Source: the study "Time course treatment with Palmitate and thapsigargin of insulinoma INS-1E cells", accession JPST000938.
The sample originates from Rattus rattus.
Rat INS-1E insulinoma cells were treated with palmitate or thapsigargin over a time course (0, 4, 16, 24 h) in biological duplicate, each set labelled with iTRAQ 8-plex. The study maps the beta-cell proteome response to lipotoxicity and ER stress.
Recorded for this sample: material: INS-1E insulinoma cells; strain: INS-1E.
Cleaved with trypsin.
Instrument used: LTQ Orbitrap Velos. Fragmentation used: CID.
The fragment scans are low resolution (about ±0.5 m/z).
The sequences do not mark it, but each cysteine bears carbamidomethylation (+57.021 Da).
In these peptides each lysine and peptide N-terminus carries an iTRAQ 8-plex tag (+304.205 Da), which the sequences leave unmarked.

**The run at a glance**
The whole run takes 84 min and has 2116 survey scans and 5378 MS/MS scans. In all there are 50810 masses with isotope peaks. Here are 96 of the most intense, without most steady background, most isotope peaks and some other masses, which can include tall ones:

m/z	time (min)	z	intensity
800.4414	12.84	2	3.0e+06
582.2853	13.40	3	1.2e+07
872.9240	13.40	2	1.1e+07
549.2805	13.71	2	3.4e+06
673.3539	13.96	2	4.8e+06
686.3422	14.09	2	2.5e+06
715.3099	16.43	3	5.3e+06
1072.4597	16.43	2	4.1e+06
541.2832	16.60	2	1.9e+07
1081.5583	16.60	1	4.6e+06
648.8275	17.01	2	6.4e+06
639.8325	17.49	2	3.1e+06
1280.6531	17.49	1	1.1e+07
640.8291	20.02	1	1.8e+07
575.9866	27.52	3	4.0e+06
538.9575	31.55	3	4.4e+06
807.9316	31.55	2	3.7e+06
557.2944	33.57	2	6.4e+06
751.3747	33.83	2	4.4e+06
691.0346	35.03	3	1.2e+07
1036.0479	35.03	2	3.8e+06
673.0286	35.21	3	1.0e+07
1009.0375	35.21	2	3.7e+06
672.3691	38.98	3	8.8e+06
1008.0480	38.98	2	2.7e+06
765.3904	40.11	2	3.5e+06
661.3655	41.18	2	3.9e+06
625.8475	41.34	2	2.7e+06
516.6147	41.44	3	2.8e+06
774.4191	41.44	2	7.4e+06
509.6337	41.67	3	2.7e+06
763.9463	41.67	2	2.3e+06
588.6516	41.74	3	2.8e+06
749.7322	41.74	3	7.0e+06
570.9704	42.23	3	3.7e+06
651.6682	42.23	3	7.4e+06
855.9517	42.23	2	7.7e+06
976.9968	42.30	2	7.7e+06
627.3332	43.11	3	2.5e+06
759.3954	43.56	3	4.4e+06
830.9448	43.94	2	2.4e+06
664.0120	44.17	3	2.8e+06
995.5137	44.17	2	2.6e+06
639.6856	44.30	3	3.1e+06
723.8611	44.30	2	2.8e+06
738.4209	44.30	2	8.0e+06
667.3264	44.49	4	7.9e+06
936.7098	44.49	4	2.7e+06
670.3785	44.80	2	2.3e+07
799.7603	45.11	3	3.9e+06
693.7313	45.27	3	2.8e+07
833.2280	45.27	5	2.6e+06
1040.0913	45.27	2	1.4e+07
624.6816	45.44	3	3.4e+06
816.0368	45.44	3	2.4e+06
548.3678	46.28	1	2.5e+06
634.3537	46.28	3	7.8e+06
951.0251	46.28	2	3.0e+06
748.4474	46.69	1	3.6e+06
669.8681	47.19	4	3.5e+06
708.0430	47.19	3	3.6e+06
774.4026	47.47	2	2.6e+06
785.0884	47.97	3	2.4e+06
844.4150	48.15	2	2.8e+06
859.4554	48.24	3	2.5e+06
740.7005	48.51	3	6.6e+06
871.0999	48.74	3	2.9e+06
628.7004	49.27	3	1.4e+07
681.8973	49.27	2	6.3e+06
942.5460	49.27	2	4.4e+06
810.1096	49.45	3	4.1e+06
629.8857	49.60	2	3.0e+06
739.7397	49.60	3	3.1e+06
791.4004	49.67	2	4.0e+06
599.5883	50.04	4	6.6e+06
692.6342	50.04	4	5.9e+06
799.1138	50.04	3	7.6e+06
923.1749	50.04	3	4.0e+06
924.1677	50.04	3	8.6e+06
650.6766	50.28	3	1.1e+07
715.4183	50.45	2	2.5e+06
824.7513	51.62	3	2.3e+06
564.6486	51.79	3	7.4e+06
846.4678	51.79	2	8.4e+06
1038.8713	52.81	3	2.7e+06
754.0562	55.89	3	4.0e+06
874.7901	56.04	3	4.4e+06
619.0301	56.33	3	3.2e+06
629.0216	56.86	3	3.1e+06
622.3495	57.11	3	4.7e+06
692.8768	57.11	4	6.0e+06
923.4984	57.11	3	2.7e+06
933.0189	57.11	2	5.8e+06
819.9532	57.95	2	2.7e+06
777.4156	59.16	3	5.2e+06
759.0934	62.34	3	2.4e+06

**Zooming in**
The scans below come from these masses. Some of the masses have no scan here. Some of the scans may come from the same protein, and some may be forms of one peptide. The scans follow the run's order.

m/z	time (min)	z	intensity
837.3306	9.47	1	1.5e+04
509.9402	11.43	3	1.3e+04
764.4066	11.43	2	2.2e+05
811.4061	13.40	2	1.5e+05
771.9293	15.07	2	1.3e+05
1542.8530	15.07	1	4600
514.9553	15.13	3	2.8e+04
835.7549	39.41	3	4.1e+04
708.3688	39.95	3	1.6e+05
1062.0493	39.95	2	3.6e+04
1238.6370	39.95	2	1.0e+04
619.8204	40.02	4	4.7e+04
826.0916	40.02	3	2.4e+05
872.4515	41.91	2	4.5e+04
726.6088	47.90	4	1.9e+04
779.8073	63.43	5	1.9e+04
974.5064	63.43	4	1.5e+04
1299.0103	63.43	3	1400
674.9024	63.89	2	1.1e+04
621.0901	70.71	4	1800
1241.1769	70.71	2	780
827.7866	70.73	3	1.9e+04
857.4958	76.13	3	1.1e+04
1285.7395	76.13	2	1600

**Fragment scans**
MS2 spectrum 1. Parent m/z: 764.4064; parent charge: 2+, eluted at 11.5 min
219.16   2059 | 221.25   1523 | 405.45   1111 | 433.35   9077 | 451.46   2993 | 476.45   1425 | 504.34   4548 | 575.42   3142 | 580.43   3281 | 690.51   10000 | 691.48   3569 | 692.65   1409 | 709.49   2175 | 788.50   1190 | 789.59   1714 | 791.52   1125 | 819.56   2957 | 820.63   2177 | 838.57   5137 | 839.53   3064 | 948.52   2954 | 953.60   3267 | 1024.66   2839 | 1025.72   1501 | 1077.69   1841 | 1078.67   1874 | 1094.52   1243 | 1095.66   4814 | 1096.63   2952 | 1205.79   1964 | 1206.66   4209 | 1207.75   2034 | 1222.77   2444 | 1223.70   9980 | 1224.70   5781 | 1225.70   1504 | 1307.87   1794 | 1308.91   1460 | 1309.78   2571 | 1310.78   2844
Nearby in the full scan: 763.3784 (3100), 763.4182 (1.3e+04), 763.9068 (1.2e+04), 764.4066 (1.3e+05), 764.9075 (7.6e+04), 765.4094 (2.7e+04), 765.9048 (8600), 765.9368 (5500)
Shortlist: {"QAADEEEK": "almost certain, 99%"}
Source protein: Protein PRRC2A (Prrc2a, Q6MG48, Rattus norvegicus)
Interpreted peaks: 451.46 y_1, 580.43 y_2, 709.49 y_3, 838.57 y_4, 953.60 y_5, 1024.66 y_6, 1095.66 y_7, 433.35 b_1, 504.34 b_2, 575.42 b_3, 690.51 b_4, 819.56 b_5, 948.52 b_6, 1078.67 y_7-NH3, 405.45 a_1, 476.45 a_2, 791.52 a_5, 1077.69 b_7 or y_7-H2O, 691.48 b_4 M+1, 839.53 y_4 M+1, 1025.72 y_6 M+1, 1096.63 y_7 M+1

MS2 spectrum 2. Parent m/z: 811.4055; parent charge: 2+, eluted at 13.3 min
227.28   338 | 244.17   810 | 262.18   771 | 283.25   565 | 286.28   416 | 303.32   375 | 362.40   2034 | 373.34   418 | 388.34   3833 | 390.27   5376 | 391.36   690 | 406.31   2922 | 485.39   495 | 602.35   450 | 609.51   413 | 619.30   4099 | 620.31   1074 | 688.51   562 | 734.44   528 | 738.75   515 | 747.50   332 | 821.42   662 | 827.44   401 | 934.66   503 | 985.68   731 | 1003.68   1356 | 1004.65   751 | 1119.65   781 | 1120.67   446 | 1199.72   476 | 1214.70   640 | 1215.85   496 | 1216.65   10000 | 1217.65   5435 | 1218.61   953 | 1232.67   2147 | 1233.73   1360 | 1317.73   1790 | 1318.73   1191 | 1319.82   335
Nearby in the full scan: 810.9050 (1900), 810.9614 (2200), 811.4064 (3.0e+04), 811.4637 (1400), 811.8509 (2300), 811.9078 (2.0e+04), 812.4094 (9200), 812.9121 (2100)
Shortlist: {"TPGQLSDNN(+0.98)SRQ": "almost certain, 99%"}
Source protein: Similar to Vacuolar protein sorting 26 homolog (VPS26 protein homolog), isoform CRA_a (Vps26b, M0R4K2, Rattus norvegicus)
Interpreted peaks: 303.32 y_2, 390.27 y_3, 619.30 y_5, 734.44 y_6, 821.42 y_7, 1119.65 y_10, 1216.65 y_11, 406.31 b_1, 688.51 b_4, 1003.68 b_7, 1232.67 b_9, 286.28 y_2-NH3, 373.34 y_3-NH3, 602.35 y_5-NH3, 1199.72 y_11-NH3, 485.39 b_2-H2O, 985.68 b_7-H2O, 1214.70 b_9-H2O, 391.36 y_3 M+1, 620.31 y_5 M+1, 1004.65 b_7 M+1, 1120.67 y_10 M+1, 1215.85 b_9-H2O M+1, 1217.65 y_11 M+1, 1233.73 b_9 M+1

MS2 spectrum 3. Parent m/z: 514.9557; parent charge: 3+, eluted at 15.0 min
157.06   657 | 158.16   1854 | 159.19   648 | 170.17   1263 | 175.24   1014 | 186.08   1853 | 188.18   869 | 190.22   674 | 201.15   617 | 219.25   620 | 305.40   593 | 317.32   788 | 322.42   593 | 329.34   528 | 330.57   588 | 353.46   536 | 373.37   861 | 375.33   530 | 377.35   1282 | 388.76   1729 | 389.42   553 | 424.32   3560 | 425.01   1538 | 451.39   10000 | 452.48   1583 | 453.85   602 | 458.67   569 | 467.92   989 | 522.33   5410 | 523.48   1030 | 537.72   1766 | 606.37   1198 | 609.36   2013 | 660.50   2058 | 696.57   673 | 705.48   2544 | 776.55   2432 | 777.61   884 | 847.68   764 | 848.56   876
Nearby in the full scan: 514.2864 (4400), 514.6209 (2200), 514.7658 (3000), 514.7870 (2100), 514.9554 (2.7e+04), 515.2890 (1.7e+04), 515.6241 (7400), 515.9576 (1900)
Shortlist: {"DDAVAASSAK": "almost certain, 99%"}
Source protein: Protein diaphanous homolog 1 (Diaph1, F1M775, Rattus norvegicus)
Interpreted peaks: 451.39 y_1, 522.33 y_2, 609.36 y_3, 305.40 y_3²⁺, 696.57 y_4, 606.37 b_3, 705.48 b_4, 776.55 b_5, 388.76 b_5²⁺, 847.68 b_6, 424.32 b_6²⁺, 467.92 b_7²⁺, 375.33 y_5-H2O²⁺, 452.48 y_1 M+1, 523.48 y_2 M+1, 777.61 b_5 M+1

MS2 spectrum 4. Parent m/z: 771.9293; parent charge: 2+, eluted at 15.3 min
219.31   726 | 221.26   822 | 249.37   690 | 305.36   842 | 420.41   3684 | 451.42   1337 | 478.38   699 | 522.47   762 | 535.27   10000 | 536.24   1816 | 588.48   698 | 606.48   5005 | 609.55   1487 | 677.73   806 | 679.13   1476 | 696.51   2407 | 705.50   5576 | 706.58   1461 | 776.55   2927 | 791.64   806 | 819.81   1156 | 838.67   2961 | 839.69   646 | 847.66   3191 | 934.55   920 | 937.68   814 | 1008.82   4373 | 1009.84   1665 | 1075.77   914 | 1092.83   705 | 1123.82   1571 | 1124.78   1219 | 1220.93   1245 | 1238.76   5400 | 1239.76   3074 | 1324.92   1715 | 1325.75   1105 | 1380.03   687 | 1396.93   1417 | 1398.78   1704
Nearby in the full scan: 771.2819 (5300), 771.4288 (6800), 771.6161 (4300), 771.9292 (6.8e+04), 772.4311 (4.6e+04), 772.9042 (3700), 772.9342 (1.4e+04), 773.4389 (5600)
The same neutral mass as scan 3, in a different charge state and at about the same time. Shared peaks include that scan's b_3, b_4, b_5, b_6, y_1, y_2, y_3 and y_4.
Shortlist: {"DDAVAASSAK": "almost certain, 99%"}
Source protein: Protein diaphanous homolog 1 (Diaph1, F1M775, Rattus norvegicus)
Interpreted peaks: 451.42 y_1, 522.47 y_2, 609.55 y_3, 696.51 y_4, 838.67 y_6, 937.68 y_7, 1008.82 y_8, 1123.82 y_9, 420.41 b_1, 535.27 b_2, 606.48 b_3, 705.50 b_4, 776.55 b_5, 847.66 b_6, 934.55 b_7, 1092.83 b_9, 588.48 b_3-H2O, 536.24 b_2 M+1, 706.58 b_4 M+1, 839.69 y_6 M+1, 1009.84 y_8 M+1, 1124.78 y_9 M+1

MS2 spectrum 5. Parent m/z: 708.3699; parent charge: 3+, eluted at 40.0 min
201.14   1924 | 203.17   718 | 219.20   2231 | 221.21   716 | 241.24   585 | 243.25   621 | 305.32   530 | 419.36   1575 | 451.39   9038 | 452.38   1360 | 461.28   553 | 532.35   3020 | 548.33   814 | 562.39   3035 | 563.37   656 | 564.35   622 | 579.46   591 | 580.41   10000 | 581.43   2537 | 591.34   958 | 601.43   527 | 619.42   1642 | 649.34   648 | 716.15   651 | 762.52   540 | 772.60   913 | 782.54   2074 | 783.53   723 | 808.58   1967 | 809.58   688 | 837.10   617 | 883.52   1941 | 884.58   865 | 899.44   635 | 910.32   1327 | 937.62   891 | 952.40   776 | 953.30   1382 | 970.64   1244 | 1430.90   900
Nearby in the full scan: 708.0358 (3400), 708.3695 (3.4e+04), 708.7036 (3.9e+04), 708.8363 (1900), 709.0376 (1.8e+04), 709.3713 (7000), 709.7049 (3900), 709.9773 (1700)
Shortlist: {"NLSYTSSEEDLEK": "almost certain, 99%"}
Source protein: RNA binding motif protein 19 (Rbm19, A0ABK0LLW4, Rattus norvegicus)
Interpreted peaks: 451.39 y_1, 580.41 y_2, 808.58 y_4, 937.62 y_5, 419.36 b_1, 532.35 b_2, 619.42 b_3, 782.54 b_4, 883.52 b_5, 970.64 b_6, 1430.90 b_10, 716.15 b_10²⁺, 772.60 b_11²⁺, 837.10 b_12²⁺, 562.39 y_2-H2O, 601.43 b_3-H2O, 649.34 b_9-H2O²⁺, 591.34 a_3, 452.38 y_1 M+1, 563.37 y_2-H2O M+1, 581.43 y_2 M+1, 783.53 b_4 M+1, 809.58 y_4 M+1, 884.58 b_5 M+1

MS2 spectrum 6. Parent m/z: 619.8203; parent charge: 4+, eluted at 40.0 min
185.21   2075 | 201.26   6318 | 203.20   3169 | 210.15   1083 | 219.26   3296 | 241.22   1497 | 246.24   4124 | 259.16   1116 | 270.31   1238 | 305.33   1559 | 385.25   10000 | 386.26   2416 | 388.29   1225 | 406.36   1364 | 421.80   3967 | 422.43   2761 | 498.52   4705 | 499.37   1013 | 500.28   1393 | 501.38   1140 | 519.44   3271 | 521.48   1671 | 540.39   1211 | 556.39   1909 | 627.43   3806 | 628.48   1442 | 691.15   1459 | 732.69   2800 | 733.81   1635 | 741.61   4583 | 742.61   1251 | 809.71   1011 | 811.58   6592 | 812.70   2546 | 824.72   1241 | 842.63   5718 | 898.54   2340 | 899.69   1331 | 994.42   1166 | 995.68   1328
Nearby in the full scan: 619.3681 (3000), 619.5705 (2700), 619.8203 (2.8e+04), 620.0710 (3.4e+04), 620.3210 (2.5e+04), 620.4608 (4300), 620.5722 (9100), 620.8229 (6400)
Shortlist: {"TLHADPGDDPGTPSPSPEIIR": "almost certain, 99%"}
Source protein: Gem-interacting protein (Gmip, D3ZA46, Rattus norvegicus)
Interpreted peaks: 201.26 y_3²⁺, 627.43 y_5, 811.58 y_7, 898.54 y_8, 995.68 y_9, 498.52 y_9²⁺, 406.36 b_1, 519.44 b_2, 842.63 b_5, 421.80 b_5²⁺, 556.39 b_8²⁺, 741.61 b_12²⁺, 270.31 y_2-H2O, 824.72 b_14-H2O²⁺, 691.15 b_11²⁺ or y_20³⁺, 812.70 y_7 M+1, 899.69 y_8 M+1

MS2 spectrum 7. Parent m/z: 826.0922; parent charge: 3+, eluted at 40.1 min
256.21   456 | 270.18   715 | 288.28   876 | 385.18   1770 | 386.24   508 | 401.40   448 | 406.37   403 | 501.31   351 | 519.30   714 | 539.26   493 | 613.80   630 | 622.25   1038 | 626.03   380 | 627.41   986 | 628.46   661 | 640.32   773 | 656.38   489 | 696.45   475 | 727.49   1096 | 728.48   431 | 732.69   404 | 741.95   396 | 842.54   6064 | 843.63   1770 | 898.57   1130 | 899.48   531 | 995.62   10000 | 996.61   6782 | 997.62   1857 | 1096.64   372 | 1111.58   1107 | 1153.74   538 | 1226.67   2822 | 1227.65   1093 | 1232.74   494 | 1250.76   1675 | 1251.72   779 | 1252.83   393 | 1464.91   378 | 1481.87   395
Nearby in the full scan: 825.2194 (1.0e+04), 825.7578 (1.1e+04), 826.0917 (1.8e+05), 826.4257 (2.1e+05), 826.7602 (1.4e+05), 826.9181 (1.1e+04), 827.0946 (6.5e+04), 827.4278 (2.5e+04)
Same neutral mass as scan 6, at another charge and at about the same time. The peaks in common include that scan's b_1, b_2, b_5, y_5, y_8 and y_9.
Shortlist: {"TLHADPGDDPGTPSPSPEIIR": "almost certain, 99%"}
Source protein: Gem-interacting protein (Gmip, D3ZA46, Rattus norvegicus)
Interpreted peaks: 288.28 y_2, 401.40 y_3, 627.41 y_5, 898.57 y_8, 995.62 y_9, 1096.64 y_10, 1153.74 y_11, 1250.76 y_12, 626.03 y_12²⁺, 406.37 b_1, 519.30 b_2, 656.38 b_3, 727.49 b_4, 842.54 b_5, 1111.58 b_8, 1226.67 b_9, 613.80 b_9²⁺, 1481.87 b_12, 270.18 y_2-H2O, 696.45 y_6-H2O, 1232.74 y_12-H2O, 501.31 b_2-H2O, 728.48 b_4 M+1, 843.63 b_5 M+1, 899.48 y_8 M+1, 1227.65 b_9 M+1, 1251.72 y_12 M+1

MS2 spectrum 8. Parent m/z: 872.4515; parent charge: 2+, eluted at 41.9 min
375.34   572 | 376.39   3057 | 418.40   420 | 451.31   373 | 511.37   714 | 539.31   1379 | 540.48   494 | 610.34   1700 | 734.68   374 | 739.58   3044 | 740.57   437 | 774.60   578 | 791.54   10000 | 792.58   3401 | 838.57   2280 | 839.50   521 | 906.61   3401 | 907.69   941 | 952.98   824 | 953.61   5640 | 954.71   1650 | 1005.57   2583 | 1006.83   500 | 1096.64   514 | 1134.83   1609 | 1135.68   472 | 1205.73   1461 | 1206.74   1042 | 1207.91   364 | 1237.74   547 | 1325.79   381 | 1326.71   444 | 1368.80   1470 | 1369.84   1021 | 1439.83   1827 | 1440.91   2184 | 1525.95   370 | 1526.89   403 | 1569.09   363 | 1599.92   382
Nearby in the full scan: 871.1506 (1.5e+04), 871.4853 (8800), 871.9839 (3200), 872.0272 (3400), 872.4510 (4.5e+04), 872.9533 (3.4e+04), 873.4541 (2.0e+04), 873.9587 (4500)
Shortlist: {"AYAEVDGQVFQGR": "almost certain, 99%"}
Source protein: RNA binding motif protein 19 (Rbm19, A0ABK0LLW4, Rattus norvegicus)
Interpreted peaks: 734.68 y_6, 791.54 y_7, 906.61 y_8, 1005.57 y_9, 1134.83 y_10, 1205.73 y_11, 1368.80 y_12, 376.39 b_1, 539.31 b_2, 610.34 b_3, 739.58 b_4, 838.57 b_5, 953.61 b_6, 1237.74 b_9, 774.60 y_7-NH3, 511.37 a_2, 540.48 b_2 M+1, 740.57 b_4 M+1, 792.58 y_7 M+1, 839.50 b_5 M+1, 907.69 y_8 M+1, 954.71 b_6 M+1, 1135.68 y_10 M+1, 1206.74 y_11 M+1, 1369.84 y_12 M+1

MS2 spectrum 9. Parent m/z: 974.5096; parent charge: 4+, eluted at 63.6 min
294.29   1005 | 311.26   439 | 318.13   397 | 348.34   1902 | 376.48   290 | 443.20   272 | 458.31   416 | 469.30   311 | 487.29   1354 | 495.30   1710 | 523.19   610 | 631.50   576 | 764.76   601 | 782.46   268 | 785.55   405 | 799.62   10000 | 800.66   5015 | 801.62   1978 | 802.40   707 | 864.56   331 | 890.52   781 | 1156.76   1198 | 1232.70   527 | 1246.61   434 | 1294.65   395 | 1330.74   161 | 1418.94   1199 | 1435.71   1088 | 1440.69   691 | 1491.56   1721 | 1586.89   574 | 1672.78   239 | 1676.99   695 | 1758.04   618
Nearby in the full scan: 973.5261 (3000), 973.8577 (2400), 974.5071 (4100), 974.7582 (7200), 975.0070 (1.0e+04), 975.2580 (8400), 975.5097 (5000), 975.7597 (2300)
Shortlist: {"AFEM(+15.99)EFDLDKALEEVPIHIEDPPFPSVR": "highly likely, 90%"}
Source protein: Capping protein regulator and myosin 1 linker 1 (Carmil1, A0A8I6A2B1, Rattus norvegicus)
Interpreted peaks: 458.31 y_4, 799.62 y_7, 1156.76 y_10, 376.48 b_1, 1418.94 b_9, 1491.56 b_20²⁺, 294.29 y_5-H2O²⁺, 348.34 a_1, 495.30 a_2, 800.66 y_7 M+1

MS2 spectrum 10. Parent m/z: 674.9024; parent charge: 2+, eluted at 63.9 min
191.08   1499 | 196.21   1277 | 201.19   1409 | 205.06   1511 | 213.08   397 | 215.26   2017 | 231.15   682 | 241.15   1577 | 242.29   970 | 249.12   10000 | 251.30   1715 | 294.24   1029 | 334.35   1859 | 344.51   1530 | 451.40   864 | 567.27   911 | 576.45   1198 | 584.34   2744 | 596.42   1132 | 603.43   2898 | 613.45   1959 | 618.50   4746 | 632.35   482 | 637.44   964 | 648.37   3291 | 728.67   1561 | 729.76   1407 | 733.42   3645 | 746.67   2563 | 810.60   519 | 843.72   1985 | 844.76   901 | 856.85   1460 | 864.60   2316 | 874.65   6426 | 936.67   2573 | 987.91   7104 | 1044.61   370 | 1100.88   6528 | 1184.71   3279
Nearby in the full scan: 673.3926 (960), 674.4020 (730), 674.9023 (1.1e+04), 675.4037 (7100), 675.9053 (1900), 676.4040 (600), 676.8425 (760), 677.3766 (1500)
Shortlist: {"SLLQQLLTE": "almost certain, 99%"}
Source protein: Nuclear receptor coactivator (Ncoa1, A0A8I6GLM3, Rattus norvegicus)
Interpreted peaks: 249.12 y_2, 603.43 y_5, 618.50 b_3, 746.67 b_4, 874.65 b_5, 987.91 b_6, 1100.88 b_7, 231.15 y_2-H2O, 728.67 b_4-H2O

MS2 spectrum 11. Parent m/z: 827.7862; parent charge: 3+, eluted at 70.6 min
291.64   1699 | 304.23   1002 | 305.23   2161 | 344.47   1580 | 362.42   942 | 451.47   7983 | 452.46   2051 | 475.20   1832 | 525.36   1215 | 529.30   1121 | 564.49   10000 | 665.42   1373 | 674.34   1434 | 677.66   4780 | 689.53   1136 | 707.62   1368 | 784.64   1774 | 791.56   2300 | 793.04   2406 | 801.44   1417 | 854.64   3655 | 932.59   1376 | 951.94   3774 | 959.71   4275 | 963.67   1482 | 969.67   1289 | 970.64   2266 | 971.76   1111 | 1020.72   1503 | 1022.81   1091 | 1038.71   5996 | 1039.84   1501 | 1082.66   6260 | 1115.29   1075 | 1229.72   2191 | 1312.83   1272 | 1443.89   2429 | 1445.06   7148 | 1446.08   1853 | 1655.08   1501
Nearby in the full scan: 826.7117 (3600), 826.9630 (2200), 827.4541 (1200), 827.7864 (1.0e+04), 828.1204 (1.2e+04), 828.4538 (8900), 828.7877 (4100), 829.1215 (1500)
Shortlist: {"DSSLFDIFTLSCNLLK": "almost certain, 99%"}
Source protein: Exportin 7 (Xpo7, F1LQM9, Rattus norvegicus)
Interpreted peaks: 451.47 y_1, 564.49 y_2, 677.66 y_3, 791.56 y_4, 1038.71 y_6, 707.62 b_4, 854.64 b_5, 969.67 b_6, 1082.66 b_7, 1229.72 b_8, 1443.89 b_10, 959.71 b_14²⁺, 1020.72 y_6-H2O, 1022.81 y_15-H2O²⁺, 689.53 b_4-H2O, 1312.83 b_9-H2O, 452.46 y_1 M+1, 1039.84 y_6 M+1

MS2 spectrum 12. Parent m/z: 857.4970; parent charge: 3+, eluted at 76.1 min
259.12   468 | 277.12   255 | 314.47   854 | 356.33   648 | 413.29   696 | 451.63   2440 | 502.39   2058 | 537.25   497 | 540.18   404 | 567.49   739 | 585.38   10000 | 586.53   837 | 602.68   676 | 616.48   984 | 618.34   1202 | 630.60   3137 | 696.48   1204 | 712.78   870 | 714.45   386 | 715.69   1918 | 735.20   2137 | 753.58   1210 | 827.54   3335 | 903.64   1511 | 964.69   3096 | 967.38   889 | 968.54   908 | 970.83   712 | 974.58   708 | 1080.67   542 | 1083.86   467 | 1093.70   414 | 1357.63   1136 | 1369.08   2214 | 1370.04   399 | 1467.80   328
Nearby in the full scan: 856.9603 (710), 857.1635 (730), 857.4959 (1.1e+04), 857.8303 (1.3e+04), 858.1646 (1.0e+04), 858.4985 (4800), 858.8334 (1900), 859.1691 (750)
Shortlist: {"VLLPEGGITAIVEFLEPLEAR": "highly likely, 90%"}
Source protein: RNA binding motif protein 19 (Rbm19, A0ABK0LLW4, Rattus norvegicus)
Interpreted peaks: 585.38 y_5, 714.45 y_6, 827.54 y_7, 974.58 y_8, 630.60 b_3, 970.83 b_7, 1083.86 b_8, 1369.08 b_11, 1467.80 b_12, 567.49 y_5-H2O, 696.48 y_6-H2O, 602.68 a_3, 586.53 y_5 M+1, 1370.04 b_11 M+1

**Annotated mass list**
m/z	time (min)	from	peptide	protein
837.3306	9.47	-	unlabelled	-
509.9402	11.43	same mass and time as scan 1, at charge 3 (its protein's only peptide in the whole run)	QAADEEEK	Prrc2a (rests on one peptide)
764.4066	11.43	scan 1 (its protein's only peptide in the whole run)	QAADEEEK	Prrc2a (rests on one peptide)
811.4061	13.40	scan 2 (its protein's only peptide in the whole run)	TPGQLSDNN(+0.98)SRQ	Vps26b (rests on one peptide)
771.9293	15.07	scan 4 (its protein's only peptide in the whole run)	DDAVAASSAK	Diaph1 (rests on one peptide)
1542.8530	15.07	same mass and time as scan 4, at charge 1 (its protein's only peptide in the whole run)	DDAVAASSAK	Diaph1 (rests on one peptide)
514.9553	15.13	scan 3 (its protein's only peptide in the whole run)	DDAVAASSAK	Diaph1 (rests on one peptide)
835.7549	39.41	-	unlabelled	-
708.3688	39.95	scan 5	NLSYTSSEEDLEK	Rbm19
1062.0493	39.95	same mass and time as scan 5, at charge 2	NLSYTSSEEDLEK	Rbm19
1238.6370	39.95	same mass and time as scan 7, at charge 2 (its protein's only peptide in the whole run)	TLHADPGDDPGTPSPSPEIIR	Gmip (rests on one peptide)
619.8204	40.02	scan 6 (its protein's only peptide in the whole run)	TLHADPGDDPGTPSPSPEIIR	Gmip (rests on one peptide)
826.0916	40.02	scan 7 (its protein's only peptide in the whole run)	TLHADPGDDPGTPSPSPEIIR	Gmip (rests on one peptide)
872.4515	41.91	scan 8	AYAEVDGQVFQGR	Rbm19
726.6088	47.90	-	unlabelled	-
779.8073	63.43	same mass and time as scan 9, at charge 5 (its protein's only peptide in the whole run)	AFEM(+15.99)EFDLDKALEEVPIHIEDPPFPSVR	Carmil1 (rests on one peptide)
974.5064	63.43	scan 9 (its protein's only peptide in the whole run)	AFEM(+15.99)EFDLDKALEEVPIHIEDPPFPSVR	Carmil1 (rests on one peptide)
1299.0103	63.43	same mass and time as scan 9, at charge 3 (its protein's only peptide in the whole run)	AFEM(+15.99)EFDLDKALEEVPIHIEDPPFPSVR	Carmil1 (rests on one peptide)
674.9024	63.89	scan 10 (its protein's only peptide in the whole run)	SLLQQLLTE	Ncoa1 (rests on one peptide)
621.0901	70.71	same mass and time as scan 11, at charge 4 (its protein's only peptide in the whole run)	DSSLFDIFTLSCNLLK	Xpo7 (rests on one peptide)
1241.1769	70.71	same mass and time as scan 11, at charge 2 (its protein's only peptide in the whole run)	DSSLFDIFTLSCNLLK	Xpo7 (rests on one peptide)
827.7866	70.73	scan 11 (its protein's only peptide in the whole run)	DSSLFDIFTLSCNLLK	Xpo7 (rests on one peptide)
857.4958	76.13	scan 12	VLLPEGGITAIVEFLEPLEAR	Rbm19
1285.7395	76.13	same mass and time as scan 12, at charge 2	VLLPEGGITAIVEFLEPLEAR	Rbm19

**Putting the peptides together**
- Scans 5, 8 and 12: 3 peptides of RNA binding motif protein 19 (Rbm19, A0ABK0LLW4, Rattus norvegicus). These scans cover residues 462-474, 513-525 and 669-689 of its 1009 residues.